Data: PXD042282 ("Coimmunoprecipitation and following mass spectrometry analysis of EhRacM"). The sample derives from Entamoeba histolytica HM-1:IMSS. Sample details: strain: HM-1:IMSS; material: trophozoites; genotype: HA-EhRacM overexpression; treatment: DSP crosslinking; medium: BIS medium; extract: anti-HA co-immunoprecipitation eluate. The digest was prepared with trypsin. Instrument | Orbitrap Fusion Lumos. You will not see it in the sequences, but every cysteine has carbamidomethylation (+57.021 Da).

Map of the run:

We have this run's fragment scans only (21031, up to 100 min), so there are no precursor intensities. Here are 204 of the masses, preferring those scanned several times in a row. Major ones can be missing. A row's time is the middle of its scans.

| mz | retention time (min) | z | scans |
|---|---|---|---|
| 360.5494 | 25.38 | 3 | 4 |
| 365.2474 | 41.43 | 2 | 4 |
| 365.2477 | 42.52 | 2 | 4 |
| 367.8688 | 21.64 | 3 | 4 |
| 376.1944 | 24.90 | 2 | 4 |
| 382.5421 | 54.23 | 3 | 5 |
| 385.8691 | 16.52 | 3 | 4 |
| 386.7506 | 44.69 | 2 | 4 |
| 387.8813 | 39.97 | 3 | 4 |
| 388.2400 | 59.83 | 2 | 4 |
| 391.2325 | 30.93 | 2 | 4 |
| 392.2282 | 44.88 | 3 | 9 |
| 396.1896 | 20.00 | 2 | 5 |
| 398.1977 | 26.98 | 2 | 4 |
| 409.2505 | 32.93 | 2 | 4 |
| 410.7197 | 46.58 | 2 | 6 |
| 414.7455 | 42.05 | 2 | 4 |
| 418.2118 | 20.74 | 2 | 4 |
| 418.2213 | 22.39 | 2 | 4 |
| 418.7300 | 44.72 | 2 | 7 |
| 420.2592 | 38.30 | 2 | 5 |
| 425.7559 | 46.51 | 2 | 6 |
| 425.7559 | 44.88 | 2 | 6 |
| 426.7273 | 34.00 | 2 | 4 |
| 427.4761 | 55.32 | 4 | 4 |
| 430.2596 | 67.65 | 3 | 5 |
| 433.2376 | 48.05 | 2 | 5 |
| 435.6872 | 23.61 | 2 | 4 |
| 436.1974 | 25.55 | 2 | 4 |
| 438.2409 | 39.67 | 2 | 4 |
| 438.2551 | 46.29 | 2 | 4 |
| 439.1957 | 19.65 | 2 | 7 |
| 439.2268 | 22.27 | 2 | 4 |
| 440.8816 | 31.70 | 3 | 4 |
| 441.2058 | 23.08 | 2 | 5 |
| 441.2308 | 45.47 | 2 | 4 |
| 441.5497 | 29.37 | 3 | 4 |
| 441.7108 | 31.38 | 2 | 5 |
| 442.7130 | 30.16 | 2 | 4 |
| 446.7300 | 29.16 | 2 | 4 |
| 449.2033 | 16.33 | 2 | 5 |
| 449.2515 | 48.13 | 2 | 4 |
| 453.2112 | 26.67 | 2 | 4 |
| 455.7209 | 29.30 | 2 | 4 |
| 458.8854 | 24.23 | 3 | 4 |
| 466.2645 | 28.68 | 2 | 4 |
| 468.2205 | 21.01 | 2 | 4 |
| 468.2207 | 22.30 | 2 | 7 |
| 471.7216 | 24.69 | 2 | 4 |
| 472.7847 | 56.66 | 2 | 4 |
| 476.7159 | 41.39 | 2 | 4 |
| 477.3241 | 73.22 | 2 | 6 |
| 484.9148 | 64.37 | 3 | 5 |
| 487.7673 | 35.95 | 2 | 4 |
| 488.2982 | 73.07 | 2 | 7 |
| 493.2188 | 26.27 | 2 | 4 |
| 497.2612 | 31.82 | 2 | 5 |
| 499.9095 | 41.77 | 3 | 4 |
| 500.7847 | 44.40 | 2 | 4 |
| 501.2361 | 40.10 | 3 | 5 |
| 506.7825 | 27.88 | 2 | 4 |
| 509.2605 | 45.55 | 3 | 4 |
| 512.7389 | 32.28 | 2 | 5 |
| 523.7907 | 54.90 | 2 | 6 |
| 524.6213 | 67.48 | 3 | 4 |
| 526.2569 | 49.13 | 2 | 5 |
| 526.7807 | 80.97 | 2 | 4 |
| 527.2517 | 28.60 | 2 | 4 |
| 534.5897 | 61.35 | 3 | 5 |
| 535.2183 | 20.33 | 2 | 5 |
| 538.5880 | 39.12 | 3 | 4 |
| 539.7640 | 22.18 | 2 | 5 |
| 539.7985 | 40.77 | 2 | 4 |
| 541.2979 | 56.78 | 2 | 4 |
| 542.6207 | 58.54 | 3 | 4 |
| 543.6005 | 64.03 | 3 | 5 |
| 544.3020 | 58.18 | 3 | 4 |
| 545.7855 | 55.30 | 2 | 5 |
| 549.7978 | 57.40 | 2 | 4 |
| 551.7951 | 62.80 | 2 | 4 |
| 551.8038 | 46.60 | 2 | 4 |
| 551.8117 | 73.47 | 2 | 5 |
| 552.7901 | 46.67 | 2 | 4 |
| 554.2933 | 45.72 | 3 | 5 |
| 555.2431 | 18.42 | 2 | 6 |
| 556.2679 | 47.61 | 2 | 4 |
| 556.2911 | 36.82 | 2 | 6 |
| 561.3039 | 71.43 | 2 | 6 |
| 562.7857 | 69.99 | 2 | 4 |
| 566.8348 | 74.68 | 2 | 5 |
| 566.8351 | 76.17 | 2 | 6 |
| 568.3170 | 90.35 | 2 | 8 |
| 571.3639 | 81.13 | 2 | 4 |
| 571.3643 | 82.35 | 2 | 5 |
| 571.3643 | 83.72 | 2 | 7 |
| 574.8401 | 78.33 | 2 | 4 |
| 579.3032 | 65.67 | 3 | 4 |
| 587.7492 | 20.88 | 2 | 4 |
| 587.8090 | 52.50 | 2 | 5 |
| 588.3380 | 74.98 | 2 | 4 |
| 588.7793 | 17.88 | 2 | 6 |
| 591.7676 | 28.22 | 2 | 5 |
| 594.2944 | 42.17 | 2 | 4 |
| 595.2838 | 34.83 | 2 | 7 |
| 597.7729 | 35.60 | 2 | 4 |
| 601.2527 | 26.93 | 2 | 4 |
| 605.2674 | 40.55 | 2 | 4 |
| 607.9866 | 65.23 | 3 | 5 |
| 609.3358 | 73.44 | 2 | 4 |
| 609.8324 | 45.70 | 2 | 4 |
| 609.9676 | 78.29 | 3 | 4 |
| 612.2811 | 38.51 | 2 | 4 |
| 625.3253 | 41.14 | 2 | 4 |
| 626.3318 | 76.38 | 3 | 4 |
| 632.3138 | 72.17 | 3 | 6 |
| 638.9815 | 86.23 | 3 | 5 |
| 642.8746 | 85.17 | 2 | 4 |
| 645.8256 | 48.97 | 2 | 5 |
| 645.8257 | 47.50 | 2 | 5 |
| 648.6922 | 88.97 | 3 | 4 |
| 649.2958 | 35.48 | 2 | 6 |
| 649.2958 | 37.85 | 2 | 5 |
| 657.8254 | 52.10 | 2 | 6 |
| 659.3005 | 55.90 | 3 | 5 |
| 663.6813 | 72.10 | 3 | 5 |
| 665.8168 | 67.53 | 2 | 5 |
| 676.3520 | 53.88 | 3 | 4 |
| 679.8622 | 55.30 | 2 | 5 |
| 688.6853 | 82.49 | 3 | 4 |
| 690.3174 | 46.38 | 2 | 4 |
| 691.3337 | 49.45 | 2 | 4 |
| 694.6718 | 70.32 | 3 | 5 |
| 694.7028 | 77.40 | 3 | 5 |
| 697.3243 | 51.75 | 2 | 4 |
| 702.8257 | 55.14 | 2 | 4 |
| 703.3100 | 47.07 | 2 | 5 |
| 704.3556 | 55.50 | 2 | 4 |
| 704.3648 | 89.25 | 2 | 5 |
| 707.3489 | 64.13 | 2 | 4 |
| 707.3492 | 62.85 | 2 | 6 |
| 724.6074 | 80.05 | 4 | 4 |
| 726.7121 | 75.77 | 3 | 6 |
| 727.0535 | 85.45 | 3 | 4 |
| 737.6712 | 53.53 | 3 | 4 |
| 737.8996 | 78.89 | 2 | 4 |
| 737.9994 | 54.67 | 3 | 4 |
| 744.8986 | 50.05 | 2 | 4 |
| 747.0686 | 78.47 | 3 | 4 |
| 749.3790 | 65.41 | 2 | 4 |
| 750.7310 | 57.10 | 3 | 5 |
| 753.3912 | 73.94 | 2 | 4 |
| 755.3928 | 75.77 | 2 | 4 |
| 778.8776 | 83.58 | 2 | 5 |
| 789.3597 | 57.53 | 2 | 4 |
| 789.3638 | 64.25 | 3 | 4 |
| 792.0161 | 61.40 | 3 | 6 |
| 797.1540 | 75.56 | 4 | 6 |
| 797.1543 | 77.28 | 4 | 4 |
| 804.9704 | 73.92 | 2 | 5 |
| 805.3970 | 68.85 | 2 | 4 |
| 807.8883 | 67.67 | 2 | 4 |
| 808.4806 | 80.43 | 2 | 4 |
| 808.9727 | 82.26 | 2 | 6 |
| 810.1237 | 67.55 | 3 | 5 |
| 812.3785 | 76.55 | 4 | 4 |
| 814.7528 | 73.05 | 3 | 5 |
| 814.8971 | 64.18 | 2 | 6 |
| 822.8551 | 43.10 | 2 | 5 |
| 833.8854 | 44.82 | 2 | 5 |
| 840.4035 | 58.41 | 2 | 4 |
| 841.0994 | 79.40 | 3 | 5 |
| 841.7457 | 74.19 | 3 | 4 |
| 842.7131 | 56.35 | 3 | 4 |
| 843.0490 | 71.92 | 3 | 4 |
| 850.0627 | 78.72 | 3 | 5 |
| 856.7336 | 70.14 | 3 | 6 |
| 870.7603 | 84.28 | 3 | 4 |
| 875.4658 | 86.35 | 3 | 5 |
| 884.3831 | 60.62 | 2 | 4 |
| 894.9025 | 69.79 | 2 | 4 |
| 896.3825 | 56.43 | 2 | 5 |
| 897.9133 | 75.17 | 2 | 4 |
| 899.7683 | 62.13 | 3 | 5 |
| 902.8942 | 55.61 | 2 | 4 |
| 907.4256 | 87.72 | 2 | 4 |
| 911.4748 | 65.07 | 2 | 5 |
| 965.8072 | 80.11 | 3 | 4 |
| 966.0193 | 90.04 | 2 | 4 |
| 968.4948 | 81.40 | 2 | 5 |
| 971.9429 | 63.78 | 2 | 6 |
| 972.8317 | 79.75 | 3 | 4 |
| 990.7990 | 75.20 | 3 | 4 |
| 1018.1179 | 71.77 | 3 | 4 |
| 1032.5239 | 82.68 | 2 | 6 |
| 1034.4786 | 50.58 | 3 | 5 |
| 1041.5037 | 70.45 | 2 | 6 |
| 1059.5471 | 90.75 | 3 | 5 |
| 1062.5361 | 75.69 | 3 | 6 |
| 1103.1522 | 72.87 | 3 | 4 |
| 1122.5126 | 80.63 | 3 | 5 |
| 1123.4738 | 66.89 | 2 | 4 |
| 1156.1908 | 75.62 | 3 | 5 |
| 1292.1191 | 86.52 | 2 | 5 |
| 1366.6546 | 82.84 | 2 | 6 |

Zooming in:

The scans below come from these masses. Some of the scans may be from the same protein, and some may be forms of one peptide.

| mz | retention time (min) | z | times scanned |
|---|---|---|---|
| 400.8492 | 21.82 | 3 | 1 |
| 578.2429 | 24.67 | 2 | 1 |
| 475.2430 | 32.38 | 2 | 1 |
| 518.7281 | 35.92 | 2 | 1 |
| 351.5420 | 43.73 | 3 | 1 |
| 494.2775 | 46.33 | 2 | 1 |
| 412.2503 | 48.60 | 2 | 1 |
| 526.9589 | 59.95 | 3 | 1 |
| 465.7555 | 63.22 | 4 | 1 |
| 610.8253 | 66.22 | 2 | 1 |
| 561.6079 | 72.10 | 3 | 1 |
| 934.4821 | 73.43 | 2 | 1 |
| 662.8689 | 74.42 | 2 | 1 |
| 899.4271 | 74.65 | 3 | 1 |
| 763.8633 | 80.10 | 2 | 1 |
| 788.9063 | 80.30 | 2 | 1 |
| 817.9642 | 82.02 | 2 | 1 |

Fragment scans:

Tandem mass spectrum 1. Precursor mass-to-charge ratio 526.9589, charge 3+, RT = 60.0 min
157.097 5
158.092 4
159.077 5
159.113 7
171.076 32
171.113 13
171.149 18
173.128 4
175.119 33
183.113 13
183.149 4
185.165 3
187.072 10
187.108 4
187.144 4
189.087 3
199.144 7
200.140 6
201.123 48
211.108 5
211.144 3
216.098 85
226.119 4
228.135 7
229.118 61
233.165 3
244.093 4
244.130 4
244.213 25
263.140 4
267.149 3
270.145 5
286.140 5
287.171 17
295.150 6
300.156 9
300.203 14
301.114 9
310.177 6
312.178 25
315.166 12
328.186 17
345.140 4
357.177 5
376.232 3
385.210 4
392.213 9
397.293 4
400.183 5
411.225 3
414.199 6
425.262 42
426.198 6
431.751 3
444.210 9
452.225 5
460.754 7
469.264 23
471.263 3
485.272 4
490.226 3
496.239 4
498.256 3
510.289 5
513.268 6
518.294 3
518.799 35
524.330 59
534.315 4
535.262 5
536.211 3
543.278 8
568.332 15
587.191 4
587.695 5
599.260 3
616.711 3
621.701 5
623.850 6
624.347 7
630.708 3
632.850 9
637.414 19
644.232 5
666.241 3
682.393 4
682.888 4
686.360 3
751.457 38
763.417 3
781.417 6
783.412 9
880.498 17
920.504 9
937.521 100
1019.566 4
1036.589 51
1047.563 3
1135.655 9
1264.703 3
Ranked matches:
#1 SGAVEVVGENIVLHR (confidence 99%)
Explained peaks:
mz,ion
175.12,y1
312.18,y2
425.26,y3
524.33,y4
637.41,y5
751.46,y6
376.23,y6^2+
880.50,y7
937.52,y8
469.26,y8^2+
1036.59,y9
518.80,y9^2+
1135.66,y10
568.33,y10^2+
1264.70,y11
632.85,y11^2+
682.39,y12^2+
216.10,b3
315.17,b4
444.21,b5
543.28,b6
158.09,y1-NH3
295.15,y2-NH3
431.75,y7-H2O^2+
920.50,y8-NH3
460.75,y8-NH3^2+
1019.57,y9-NH3
510.29,y9-NH3^2+
623.85,y11-H2O^2+
426.20,b5-H2O
287.17,a4
157.10,VG internal
159.08,GE-CO internal
171.11,AV internal
171.15,VV-CO internal
187.07,GE internal
199.14,VV internal
200.14,NI-CO internal
201.12,VE-CO internal
211.11,VE-H2O internal
228.14,NI internal
229.12,VE internal
244.09,EN internal
286.14,VGE internal
300.16,AVE internal
301.11,GEN internal
310.18,VEV-H2O internal
328.19,VEV internal
357.18,ENI internal
385.21,EVVG internal
400.18,VGEN internal
414.20,GENI internal
624.35,y11-H2O^2+ 13C

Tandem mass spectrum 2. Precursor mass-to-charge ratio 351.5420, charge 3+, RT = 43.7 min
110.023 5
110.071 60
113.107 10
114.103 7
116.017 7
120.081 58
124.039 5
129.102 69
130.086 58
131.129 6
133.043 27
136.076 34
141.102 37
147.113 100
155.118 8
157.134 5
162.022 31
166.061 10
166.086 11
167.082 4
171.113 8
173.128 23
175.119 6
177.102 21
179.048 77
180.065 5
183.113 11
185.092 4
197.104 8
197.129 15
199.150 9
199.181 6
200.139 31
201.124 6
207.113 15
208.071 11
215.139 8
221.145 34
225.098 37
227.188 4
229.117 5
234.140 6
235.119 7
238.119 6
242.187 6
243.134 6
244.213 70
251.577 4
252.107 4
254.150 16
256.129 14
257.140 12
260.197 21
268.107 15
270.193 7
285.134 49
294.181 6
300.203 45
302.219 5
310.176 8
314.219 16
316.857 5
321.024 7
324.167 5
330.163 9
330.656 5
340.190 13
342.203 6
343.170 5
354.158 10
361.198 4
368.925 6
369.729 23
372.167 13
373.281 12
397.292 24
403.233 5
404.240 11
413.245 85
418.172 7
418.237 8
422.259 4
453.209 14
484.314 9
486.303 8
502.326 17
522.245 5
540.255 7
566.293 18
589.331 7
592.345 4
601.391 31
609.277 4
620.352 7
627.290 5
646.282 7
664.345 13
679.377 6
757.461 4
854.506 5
Ranked matches:
#1 NISHVELLK (confidence 99%)
Explained peaks:
mz,ion
147.11,y1
260.20,y2
373.28,y3
502.33,y4
601.39,y5
369.73,y6^2+
413.25,y7^2+
129.10,y1-H2O
130.09,y1-NH3
242.19,y2-H2O
484.31,y4-H2O
404.24,y7-H2O^2+
200.14,a2
324.17,SHV internal
342.20,VEL internal
453.21,SHVE internal
110.07,H immonium

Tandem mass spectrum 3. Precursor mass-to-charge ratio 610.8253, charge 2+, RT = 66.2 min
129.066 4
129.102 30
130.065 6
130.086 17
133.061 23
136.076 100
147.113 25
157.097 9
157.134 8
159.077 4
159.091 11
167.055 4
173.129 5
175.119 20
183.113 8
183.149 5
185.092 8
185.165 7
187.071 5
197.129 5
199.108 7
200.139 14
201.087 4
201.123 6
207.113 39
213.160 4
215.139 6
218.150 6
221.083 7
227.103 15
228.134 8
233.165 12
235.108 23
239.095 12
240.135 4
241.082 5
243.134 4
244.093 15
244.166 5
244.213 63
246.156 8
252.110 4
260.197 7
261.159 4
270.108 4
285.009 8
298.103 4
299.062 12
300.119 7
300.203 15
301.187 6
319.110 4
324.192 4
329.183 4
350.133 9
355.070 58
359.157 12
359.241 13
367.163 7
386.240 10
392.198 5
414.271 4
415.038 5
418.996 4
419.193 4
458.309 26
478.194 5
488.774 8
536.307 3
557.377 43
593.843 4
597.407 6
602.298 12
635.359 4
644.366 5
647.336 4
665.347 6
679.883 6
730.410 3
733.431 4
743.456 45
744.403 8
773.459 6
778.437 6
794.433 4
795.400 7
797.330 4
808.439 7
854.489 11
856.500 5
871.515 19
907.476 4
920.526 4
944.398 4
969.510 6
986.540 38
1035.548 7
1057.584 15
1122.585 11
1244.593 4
Ranked matches:
#1 YADQWVVLAR (confidence 99%)
Explained peaks:
mz,ion
175.12,y1
246.16,y2
359.24,y3
458.31,y4
557.38,y5
743.46,y6
871.52,y7
986.54,y8
1057.58,y9
235.11,b2
350.13,b3
478.19,b4
854.49,y7-NH3
969.51,y8-NH3
207.11,a2
136.08,Y immonium
159.09,W immonium
Likely co-fragmented peptide: QGEELEEFLK (2+), giving y1 147.11, y2 260.20, y4 536.31, y5 665.35, y6 778.44, y7 907.48

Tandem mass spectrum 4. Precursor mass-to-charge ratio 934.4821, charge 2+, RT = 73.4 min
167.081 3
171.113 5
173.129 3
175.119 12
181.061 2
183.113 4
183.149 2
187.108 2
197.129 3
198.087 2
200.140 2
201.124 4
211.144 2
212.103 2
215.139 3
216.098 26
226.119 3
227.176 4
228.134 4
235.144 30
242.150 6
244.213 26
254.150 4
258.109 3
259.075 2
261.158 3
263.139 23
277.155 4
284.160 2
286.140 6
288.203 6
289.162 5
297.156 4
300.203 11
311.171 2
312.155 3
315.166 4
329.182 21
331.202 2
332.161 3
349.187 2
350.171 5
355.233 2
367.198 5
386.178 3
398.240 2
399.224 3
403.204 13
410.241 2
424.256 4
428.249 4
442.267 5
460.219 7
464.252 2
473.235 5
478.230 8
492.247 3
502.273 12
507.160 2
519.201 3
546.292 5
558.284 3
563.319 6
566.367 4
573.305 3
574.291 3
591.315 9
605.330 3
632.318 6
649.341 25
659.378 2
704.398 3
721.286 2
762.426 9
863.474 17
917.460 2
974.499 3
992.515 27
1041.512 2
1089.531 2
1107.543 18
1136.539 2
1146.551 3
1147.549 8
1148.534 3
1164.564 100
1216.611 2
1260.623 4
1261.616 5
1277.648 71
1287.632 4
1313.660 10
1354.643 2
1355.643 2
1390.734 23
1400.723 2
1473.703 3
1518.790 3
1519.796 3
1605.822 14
Ranked matches:
#1 YVSQLLGDETIFVNNR (confidence 99%)
Explained peaks:
mz,ion
175.12,y1
289.16,y2
403.20,y3
502.27,y4
649.34,y5
762.43,y6
863.47,y7
992.52,y8
1107.54,y9
1164.56,y10
1277.65,y11
1390.73,y12
1518.79,y13
1605.82,y14
263.14,b2
350.17,b3
478.23,b4
591.32,b5
704.40,b6
386.18,y3-NH3
632.32,y5-NH3
974.50,y8-H2O
1146.55,y10-H2O
1260.62,y11-NH3
332.16,b3-H2O
460.22,b4-H2O
573.31,b5-H2O
574.29,b5-NH3
235.14,a2
563.32,a5
171.11,LG internal
187.11,VS internal
197.13,TI-H2O internal
198.09,SQ-H2O internal
215.14,TI internal
216.10,SQ internal
227.18,LL internal
242.15,QL internal
261.16,IF internal
286.14,LGD internal
297.16,VSQ-H2O internal
311.17,SQL-H2O internal
315.17,VSQ internal
329.18,SQL internal
355.23,QLL internal
399.22,LLGD internal
428.25,VSQL internal
442.27,SQLL internal
1261.62,y11-NH3 13C
1519.80,y13 13C

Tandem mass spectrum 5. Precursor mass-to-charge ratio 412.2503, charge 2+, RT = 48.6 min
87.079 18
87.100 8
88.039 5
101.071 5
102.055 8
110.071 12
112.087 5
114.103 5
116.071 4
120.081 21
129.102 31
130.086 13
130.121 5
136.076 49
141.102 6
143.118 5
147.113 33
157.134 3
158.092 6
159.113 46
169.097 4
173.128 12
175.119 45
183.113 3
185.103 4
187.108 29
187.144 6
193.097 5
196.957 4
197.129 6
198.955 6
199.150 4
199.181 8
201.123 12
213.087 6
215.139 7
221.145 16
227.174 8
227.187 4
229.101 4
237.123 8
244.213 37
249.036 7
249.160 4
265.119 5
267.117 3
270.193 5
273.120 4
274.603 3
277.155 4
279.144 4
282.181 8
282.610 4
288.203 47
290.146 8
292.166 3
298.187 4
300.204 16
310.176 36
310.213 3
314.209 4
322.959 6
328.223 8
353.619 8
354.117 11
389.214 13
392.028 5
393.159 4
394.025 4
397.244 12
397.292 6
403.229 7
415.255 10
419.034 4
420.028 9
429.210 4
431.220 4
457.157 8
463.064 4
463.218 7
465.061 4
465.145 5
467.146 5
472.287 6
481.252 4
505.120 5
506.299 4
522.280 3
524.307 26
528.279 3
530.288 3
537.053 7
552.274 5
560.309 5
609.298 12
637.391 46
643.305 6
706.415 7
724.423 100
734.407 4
Ranked matches:
#1 VSLITYK (confidence 98%)
Explained peaks:
mz,ion
147.11,y1
310.18,y2
524.31,y4
637.39,y5
724.42,y6
187.11,b2
129.10,y1-H2O
130.09,y1-NH3
292.17,y2-H2O
506.30,y4-H2O
706.42,y6-H2O
169.10,b2-H2O
282.18,b3-H2O
159.11,a2
310.21,LIT-H2O internal
314.21,SLI internal
328.22,LIT internal
415.26,SLIT internal
136.08,Y immonium

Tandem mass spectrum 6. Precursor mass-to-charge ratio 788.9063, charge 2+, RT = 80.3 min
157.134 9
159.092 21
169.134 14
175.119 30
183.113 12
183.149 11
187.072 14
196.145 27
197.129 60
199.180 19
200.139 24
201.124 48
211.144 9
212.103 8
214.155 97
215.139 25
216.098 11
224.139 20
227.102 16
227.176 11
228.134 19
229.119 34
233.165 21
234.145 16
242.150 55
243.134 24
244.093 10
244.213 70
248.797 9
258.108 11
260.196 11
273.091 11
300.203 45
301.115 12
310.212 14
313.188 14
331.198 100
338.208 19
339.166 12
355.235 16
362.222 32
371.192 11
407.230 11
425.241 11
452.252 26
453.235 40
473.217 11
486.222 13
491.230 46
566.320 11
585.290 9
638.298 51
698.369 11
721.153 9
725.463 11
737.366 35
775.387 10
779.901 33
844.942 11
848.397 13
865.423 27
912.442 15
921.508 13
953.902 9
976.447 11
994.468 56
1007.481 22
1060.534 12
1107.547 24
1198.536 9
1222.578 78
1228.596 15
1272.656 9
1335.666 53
Ranked matches:
#1 QLIDLEQVFCPSK (confidence 99%)
Explained peaks:
mz,ion
234.15,y2
331.20,y3
491.23,y4
638.30,y5
737.37,y6
865.42,y7
994.47,y8
1107.55,y9
1222.58,y10
1335.67,y11
242.15,b2
355.24,b3
313.19,y3-H2O
473.22,y4-H2O
848.40,y7-NH3
224.14,b2-H2O
338.21,b3-NH3
452.25,b4-H2O
453.24,b4-NH3
566.32,b5-NH3
921.51,b8-H2O
1228.60,b10-H2O
214.16,a2
779.90,p-H2O^2+
199.18,LI-CO internal
200.14,QV-CO internal
201.12,ID-CO internal
215.14,LE-CO internal
227.18,LI internal
228.13,QV internal
229.12,ID internal
243.13,LE internal
258.11,EQ internal
371.19,LEQ internal
486.22,DLEQ internal

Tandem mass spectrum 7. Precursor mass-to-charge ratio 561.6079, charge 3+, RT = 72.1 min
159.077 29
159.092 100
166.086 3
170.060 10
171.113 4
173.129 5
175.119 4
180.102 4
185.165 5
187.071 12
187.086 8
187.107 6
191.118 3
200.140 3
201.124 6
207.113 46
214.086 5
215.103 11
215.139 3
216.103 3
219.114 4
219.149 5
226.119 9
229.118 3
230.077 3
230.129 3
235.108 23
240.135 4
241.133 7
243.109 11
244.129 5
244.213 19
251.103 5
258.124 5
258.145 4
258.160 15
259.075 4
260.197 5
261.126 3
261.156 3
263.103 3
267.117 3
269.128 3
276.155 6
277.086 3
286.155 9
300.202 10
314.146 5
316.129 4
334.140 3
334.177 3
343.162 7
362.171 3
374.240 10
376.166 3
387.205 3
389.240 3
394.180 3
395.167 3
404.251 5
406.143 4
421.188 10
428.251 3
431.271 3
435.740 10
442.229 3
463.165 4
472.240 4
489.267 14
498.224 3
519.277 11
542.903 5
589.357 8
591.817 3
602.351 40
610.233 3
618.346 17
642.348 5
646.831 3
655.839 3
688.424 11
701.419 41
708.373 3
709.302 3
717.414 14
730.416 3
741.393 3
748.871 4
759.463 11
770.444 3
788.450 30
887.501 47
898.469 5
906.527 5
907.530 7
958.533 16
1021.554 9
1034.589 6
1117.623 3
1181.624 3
Ranked matches:
#1 GEWEM(ox)FVAVVDKEK (confidence 99%)
Explained peaks:
mz,ion
276.16,y2
404.25,y3
519.28,y4
618.35,y5
717.41,y6
788.45,y7
1034.59,y9
1181.62,y10
655.84,y11^2+
748.87,y12^2+
187.07,b2
258.15,y2-H2O
770.44,y7-H2O
1117.62,y10-CH4SO
646.83,y11-H2O^2+
159.08,a2
394.18,M(ox)FV internal
463.17,WEM(ox) internal
472.24,VDKE internal
610.23,WEM(ox)F internal
159.09,W immonium
Likely co-fragmented peptide: YAWVLDNLK (2+), giving b2 235.11, y2 260.20, y3 374.24, b3 421.19, y4 489.27, y5 602.35, y6 701.42, y7 887.50, y8 958.53

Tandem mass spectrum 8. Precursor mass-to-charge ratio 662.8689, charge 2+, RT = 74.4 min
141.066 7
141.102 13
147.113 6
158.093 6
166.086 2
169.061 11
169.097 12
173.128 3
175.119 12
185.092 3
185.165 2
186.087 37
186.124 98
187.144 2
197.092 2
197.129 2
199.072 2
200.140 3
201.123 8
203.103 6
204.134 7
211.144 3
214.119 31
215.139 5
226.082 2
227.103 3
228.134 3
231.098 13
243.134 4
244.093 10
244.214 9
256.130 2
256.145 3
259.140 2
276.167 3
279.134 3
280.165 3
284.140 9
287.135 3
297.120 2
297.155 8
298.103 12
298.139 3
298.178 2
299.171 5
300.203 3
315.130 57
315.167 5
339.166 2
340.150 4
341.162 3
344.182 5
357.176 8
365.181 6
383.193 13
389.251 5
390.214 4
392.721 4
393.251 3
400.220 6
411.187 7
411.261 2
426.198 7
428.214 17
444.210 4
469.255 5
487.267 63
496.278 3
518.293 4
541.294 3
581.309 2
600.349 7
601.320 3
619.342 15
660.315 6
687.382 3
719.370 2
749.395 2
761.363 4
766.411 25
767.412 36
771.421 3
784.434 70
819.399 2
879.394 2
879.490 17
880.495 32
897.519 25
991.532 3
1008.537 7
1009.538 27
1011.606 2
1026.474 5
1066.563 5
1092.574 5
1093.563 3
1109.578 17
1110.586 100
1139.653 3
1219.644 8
Ranked matches:
#1 ANEILPSLPWGK (confidence 99%)
Explained peaks:
mz,ion
147.11,y1
204.13,y2
390.21,y3
487.27,y4
600.35,y5
687.38,y6
784.43,y7
392.72,y7^2+
897.52,y8
1139.65,y10
186.09,b2
315.13,b3
428.21,b4
541.29,b5
186.12,y2-H2O
469.26,y4-H2O
767.41,y7-NH3
880.50,y8-NH3
169.06,b2-NH3
297.12,b3-H2O
298.10,b3-NH3
411.19,b4-NH3
158.09,a2
287.14,a3
400.22,a4
173.13,SL-CO internal
185.09,PS internal
201.12,SL internal
211.14,LP internal
215.14,EI-CO internal
226.08,NE-H2O internal
243.13,EI internal
244.09,NE internal
256.15,PW-CO internal
280.17,LPS-H2O internal
284.14,PW internal
298.18,LPS internal
339.17,NEI-H2O internal
341.16,PWG internal
357.18,NEI internal
411.26,ILPS internal
581.31,PSLPW internal
Likely co-fragmented peptide: NVTELFTEITR (2+), giving y1 175.12, b2 214.12, y2 276.17, b3 315.17, y3 389.25, b4 444.21, y4 518.29, y5 619.34, y6 766.41, y7 879.49, y8 1008.54, y9 1109.58

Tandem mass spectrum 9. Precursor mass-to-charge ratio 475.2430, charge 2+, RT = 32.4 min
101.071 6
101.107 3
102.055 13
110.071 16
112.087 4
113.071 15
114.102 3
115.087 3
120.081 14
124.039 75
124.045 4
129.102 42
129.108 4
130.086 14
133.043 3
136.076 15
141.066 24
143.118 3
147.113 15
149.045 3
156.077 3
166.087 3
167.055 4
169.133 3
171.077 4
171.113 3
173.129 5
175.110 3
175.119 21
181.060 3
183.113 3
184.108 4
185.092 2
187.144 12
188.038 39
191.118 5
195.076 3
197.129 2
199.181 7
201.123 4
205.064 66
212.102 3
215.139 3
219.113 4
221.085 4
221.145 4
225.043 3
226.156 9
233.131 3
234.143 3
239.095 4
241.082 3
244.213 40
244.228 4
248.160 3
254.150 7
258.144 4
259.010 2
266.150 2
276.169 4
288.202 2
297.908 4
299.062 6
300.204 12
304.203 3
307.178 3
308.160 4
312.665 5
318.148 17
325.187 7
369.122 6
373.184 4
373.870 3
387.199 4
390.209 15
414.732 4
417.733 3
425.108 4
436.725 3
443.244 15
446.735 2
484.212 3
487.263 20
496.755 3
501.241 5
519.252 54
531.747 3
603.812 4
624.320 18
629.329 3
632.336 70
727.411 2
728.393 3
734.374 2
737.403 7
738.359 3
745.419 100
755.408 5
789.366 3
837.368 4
Ranked matches:
#1 GM(ox)LLENTR (confidence 99%)
Explained peaks:
mz,ion
175.12,y1
276.17,y2
390.21,y3
519.25,y4
632.34,y5
745.42,y6
446.74,y7^2+
205.06,b2
318.15,b3
373.18,y3-NH3
501.24,y4-H2O
308.16,y5-NH3^2+
727.41,y6-H2O
728.39,y6-NH3
414.73,y7-CH4SO^2+
141.07,b2-CH4SO
254.15,b3-CH4SO
443.24,p-CH4SO^2+
102.06,E immonium
112.09,R-NH3 immonium

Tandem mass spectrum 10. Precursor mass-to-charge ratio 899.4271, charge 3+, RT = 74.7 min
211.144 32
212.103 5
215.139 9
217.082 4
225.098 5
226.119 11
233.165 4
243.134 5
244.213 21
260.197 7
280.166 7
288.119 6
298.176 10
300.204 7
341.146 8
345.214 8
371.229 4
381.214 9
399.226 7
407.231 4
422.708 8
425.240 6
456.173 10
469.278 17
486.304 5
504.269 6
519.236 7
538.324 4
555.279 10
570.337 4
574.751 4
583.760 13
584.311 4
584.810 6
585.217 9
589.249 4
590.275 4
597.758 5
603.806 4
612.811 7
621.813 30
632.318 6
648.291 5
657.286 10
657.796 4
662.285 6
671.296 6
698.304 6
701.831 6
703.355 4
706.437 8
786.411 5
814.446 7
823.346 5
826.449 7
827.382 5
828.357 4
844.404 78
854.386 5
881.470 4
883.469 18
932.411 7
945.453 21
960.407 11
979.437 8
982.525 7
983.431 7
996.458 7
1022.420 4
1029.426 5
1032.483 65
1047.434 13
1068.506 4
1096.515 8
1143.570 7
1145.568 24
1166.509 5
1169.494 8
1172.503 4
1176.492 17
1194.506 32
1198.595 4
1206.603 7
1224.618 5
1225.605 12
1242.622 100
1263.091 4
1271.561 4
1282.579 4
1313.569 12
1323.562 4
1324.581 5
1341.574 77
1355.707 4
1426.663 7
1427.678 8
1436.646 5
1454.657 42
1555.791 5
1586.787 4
Ranked matches:
#1 ATADTEYAHSFFIPLSTPNEDELK (confidence 99%)
Explained peaks:
mz,ion
260.20,y2
504.27,y4
844.40,y7
422.71,y7^2+
945.45,y8
1032.48,y9
1145.57,y10
1242.62,y11
621.81,y11^2+
1355.71,y12
589.25,b6
823.35,b8
960.41,b9
1047.43,b10
1194.51,b11
597.76,b11^2+
1341.57,b12
671.30,b12^2+
1454.66,b13
371.23,y3-H2O
827.38,y7-NH3
1224.62,y11-H2O
1225.61,y11-NH3
612.81,y11-H2O^2+
226.12,b3-H2O
341.15,b4-H2O
1029.43,b10-H2O
1176.49,b11-H2O
1323.56,b12-H2O
662.29,b12-H2O^2+
1436.65,b13-H2O
932.41,a9
1166.51,a11
1426.66,a13
211.14,IP internal
212.10,PN internal
215.14,EL-CO internal
217.08,DT internal
225.10,HS internal
243.13,EL internal
280.17,PLS-H2O internal
288.12,TAD internal
298.18,PLS internal
399.23,PLST internal
456.17,PNED internal
519.24,HSFF internal
585.22,PNEDE internal
698.30,PNEDEL internal
1427.68,a13 13C

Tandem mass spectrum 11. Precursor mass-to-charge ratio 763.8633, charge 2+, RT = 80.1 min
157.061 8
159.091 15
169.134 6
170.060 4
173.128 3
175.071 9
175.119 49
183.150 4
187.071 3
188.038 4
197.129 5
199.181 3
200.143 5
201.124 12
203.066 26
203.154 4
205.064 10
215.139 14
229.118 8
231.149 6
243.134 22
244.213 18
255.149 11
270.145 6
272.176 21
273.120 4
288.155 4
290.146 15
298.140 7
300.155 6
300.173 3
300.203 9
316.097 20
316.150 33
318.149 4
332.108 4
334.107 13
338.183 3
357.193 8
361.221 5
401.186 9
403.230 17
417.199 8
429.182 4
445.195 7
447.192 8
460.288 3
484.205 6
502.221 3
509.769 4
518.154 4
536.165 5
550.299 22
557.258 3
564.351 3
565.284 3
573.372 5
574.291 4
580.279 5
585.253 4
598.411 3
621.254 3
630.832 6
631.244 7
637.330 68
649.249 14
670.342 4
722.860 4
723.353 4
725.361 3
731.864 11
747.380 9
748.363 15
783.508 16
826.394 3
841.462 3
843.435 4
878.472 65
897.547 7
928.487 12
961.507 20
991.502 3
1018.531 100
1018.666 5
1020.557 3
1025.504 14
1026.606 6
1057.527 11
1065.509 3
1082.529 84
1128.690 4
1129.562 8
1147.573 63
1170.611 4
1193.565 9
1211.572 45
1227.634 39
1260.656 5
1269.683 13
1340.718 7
Ranked matches:
#1 SDIEGM(ox)IQSFLDR (confidence 99%)
Explained peaks:
mz,ion
175.12,y1
290.15,y2
403.23,y3
550.30,y4
637.33,y5
878.47,y7
1025.50,y8
1082.53,y9
1211.57,y10
203.07,b2
316.15,b3
445.20,b4
649.25,b6
273.12,y2-NH3
747.38,y6-H2O
748.36,y6-NH3
961.51,y8-CH4SO
1018.53,y9-CH4SO
1065.51,y9-NH3
1147.57,y10-CH4SO
1193.57,y10-H2O
1260.66,y11-CH4SO
298.14,b3-H2O
484.21,b5-H2O
585.25,b6-CH4SO
631.24,b6-H2O
826.39,b8-CH4SO
175.07,a2
288.16,a3
417.20,a4
621.25,a6
731.86,p-CH4SO^2+
187.07,EG internal
201.12,DI-CO internal
205.06,GM(ox) internal
215.14,IE-CO internal
229.12,DI internal
243.13,IE internal
300.16,IEG internal
316.10,EGM(ox)-H2O internal
318.15,GM(ox)I internal
334.11,EGM(ox) internal
447.19,IEGM(ox) internal

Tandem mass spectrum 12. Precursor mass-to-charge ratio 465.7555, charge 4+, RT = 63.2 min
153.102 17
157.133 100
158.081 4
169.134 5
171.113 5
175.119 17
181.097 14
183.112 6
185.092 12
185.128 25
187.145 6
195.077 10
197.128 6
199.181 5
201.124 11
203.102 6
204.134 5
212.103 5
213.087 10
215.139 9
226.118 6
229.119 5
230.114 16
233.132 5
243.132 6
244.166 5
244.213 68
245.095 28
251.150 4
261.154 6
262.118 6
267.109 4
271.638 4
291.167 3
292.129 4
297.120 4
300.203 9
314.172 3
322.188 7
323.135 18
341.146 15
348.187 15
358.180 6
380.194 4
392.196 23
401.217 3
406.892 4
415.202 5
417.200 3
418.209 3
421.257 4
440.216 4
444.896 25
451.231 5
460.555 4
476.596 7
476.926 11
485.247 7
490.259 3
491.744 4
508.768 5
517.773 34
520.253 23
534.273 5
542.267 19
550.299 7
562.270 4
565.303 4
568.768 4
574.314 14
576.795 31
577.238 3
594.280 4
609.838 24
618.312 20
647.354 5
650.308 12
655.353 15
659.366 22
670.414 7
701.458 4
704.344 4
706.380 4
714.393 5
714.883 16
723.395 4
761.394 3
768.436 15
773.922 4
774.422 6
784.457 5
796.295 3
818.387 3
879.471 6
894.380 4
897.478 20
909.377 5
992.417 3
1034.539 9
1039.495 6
Ranked matches:
#1 ALETQVALHELLGHGSGK (confidence 99%)
Explained peaks:
mz,ion
204.13,y2
291.17,y3
348.19,y4
485.25,y5
542.27,y6
271.64,y6^2+
655.35,y7
768.44,y8
897.48,y9
1034.54,y10
517.77,y10^2+
574.31,y11^2+
609.84,y12^2+
406.89,y12^3+
659.37,y13^2+
723.40,y14^2+
773.92,y15^2+
185.13,b2
314.17,b3
879.47,y9-H2O
508.77,y10-H2O^2+
714.39,y14-H2O^2+
714.88,y14-NH3^2+
157.13,a2
322.19,ALH internal
380.19,LHE internal
421.26,VALH internal
451.23,ALHE internal
774.42,y15^2+ 13C

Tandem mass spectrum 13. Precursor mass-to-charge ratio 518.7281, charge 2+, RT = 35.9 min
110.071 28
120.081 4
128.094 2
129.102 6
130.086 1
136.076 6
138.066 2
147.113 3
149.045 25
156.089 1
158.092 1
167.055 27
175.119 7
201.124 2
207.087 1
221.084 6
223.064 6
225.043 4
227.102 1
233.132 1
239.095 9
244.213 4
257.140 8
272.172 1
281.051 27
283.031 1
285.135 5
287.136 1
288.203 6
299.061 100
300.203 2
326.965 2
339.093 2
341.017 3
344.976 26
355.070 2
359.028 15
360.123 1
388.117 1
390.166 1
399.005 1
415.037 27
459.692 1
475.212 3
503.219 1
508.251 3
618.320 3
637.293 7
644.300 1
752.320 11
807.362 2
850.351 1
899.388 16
Ranked matches:
#1 HFDEGFER (confidence 99%)
Explained peaks:
mz,ion
175.12,y1
508.25,y4
637.29,y5
752.32,y6
899.39,y7
285.14,b2
158.09,y1-NH3
287.14,y2-NH3
257.14,a2
110.07,H immonium
120.08,F immonium

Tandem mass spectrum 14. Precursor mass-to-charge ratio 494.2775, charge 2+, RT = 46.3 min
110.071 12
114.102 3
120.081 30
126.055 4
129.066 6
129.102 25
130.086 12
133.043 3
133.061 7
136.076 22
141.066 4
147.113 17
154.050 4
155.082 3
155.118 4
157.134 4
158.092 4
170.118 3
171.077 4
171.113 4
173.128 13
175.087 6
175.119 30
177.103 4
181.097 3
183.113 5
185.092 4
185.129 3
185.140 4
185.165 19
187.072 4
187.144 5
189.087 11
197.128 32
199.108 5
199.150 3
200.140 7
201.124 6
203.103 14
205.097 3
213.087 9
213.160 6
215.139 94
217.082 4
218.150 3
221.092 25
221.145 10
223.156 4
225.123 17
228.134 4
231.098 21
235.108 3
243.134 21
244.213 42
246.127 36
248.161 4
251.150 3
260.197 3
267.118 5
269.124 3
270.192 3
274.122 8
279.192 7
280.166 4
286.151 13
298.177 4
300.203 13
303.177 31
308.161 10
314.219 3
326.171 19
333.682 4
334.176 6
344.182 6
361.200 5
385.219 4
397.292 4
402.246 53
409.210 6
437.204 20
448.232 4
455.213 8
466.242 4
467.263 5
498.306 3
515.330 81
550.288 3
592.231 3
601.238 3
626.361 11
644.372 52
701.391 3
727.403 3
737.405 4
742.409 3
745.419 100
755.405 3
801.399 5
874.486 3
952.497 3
Ranked matches:
#1 ELTELVQR (confidence 99%)
Explained peaks:
mz,ion
175.12,y1
303.18,y2
402.25,y3
515.33,y4
644.37,y5
745.42,y6
243.13,b2
344.18,b3
158.09,y1-NH3
286.15,y2-NH3
385.22,y3-NH3
498.31,y4-NH3
626.36,y5-H2O
727.40,y6-H2O
225.12,b2-H2O
326.17,b3-H2O
455.21,b4-H2O
215.14,a2
185.17,LV-CO internal
200.14,VQ-CO internal
203.10,TE-CO internal
213.09,TE-H2O internal
213.16,LV internal
228.13,VQ internal
231.10,TE internal

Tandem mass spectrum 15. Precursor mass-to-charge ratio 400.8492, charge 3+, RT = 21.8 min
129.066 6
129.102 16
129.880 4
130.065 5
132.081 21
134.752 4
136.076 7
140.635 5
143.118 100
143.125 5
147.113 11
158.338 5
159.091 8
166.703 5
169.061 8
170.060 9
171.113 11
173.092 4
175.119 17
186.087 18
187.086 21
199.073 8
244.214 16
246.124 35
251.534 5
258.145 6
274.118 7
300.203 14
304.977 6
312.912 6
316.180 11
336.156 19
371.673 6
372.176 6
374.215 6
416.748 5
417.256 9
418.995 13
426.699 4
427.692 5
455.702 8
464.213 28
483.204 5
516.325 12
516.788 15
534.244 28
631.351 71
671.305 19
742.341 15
Ranked matches:
#1 SWGQAHCQAR (confidence 99%)
Explained peaks:
mz,ion
175.12,y1
374.22,y3
534.24,y4
671.31,y5
336.16,y5^2+
742.34,y6
371.67,y6^2+
464.21,y8^2+
274.12,b2
455.70,y8-NH3^2+
246.12,a2
159.09,W immonium

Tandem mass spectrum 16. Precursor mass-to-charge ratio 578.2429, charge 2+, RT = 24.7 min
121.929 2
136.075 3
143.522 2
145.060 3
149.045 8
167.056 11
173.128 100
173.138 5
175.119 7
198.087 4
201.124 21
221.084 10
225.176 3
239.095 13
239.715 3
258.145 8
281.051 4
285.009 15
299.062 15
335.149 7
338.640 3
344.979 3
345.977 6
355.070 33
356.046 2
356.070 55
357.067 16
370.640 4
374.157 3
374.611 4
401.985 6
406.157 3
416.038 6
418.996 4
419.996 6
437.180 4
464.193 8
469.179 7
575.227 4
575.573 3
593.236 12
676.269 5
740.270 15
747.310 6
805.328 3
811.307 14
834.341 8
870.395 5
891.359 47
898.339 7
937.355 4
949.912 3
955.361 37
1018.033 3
Ranked matches:
#1 SLGSAM(ox)EECR (confidence 99%)
Explained peaks:
mz,ion
175.12,y1
335.15,y2
464.19,y3
593.24,y4
740.27,y5
370.64,y5^2+
811.31,y6
406.16,y6^2+
898.34,y7
955.36,y8
201.12,b2
258.15,b3
575.23,y4-H2O
676.27,y5-CH4SO
338.64,y5-CH4SO^2+
747.31,y6-CH4SO
374.16,y6-CH4SO^2+
834.34,y7-CH4SO
891.36,y8-CH4SO
937.36,y8-H2O
469.18,y8-H2O^2+
173.13,a2
145.06,GS internal

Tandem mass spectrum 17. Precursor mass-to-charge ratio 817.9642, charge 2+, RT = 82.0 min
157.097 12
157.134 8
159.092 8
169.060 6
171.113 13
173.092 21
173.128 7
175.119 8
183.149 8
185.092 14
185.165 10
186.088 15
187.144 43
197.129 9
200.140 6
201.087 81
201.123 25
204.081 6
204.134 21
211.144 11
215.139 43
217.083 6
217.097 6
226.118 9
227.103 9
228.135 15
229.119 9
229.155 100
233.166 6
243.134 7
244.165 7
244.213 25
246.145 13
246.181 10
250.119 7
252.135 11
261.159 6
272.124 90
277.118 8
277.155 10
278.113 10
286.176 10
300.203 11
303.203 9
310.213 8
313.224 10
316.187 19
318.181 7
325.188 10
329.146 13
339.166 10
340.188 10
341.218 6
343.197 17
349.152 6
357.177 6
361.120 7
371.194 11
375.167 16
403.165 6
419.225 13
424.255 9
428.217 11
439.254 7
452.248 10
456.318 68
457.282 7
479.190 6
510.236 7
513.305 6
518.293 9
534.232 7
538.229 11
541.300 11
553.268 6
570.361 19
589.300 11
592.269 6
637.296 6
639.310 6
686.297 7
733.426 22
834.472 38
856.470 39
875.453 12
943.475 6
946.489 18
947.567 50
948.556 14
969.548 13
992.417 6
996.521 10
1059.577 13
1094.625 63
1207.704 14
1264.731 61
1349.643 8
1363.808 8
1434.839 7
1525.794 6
Ranked matches:
#1 AEAVGLFLTYNPIVK (confidence 99%)
Explained peaks:
mz,ion
246.18,y2
456.32,y4
570.36,y5
733.43,y6
834.47,y7
947.57,y8
1094.63,y9
1207.70,y10
1264.73,y11
1363.81,y12
1434.84,y13
201.09,b2
272.12,b3
371.19,b4
428.22,b5
541.30,b6
229.16,y2-NH3
173.09,a2
343.20,a4
513.31,a6
157.10,VG internal
171.11,AV internal
183.15,PI-CO internal
187.14,LT-CO internal
197.13,LT-H2O internal
211.14,PI internal
215.14,LT internal
228.14,AVG internal
233.17,LF-CO internal
250.12,YN-CO internal
261.16,LF internal
278.11,YN internal
310.21,PIV internal
318.18,GLF internal
325.19,NPI internal
341.22,AVGL internal
357.18,EAVG internal
375.17,YNP internal
424.26,NPIV internal

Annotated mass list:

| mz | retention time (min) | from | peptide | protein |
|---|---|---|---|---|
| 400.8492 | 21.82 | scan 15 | SWGQAHCQAR | Dipeptidyl peptidase 3 (C4LUC2) |
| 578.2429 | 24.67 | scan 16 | SLGSAM(ox)EECR | Dipeptidyl peptidase 3 (C4LUC2) |
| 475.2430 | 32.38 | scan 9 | GM(ox)LLENTR | Dipeptidyl peptidase 3 (C4LUC2) |
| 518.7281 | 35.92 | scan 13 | HFDEGFER | Rho guanine nucleotide exchange factor, putative (C4M737) |
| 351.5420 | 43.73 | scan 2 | NISHVELLK | Dipeptidyl peptidase 3 (C4LUC2) |
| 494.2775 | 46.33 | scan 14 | ELTELVQR | Dipeptidyl peptidase 3 (C4LUC2) |
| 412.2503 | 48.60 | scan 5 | VSLITYK | Dipeptidyl peptidase 3 (C4LUC2) |
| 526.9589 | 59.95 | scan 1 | SGAVEVVGENIVLHR | Dipeptidyl peptidase 3 (C4LUC2) |
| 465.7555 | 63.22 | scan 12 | ALETQVALHELLGHGSGK | Dipeptidyl peptidase 3 (C4LUC2) |
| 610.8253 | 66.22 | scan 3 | YADQWVVLAR | Rho guanine nucleotide exchange factor, putative (C4M737) |
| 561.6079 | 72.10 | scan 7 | GEWEM(ox)FVAVVDKEK | Dipeptidyl peptidase 3 (C4LUC2) |
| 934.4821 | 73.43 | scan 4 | YVSQLLGDETIFVNNR | Rho guanine nucleotide exchange factor, putative (C4M737) |
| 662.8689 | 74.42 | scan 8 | ANEILPSLPWGK | Dipeptidyl peptidase 3 (C4LUC2) |
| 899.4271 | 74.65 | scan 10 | ATADTEYAHSFFIPLSTPNEDELK | Dipeptidyl peptidase 3 (C4LUC2) |
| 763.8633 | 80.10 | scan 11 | SDIEGM(ox)IQSFLDR | Dipeptidyl peptidase 3 (C4LUC2) |
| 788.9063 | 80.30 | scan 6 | QLIDLEQVFCPSK | Rho guanine nucleotide exchange factor, putative (C4M737) |
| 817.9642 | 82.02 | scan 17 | AEAVGLFLTYNPIVK | Dipeptidyl peptidase 3 (C4LUC2) |

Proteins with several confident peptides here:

- Scans 1, 2, 5, 7, 8, 9, 10, 11, 12, 14, 15, 16 and 17: 13 peptides of Dipeptidyl peptidase 3 (EHI_110750, C4LUC2). These scans cover residues 64-72, 175-182, 291-304, 307-326, 404-421, 460-484, 518-527, 537-551, 573-596 and 623-642 of its 645 residues.
- Scans 3, 4, 6 and 13: 4 peptides of Rho guanine nucleotide exchange factor, putative (EHI_183580, C4M737). These scans cover residues 209-221, 236-243, 379-388 and 495-510 of its 633 residues.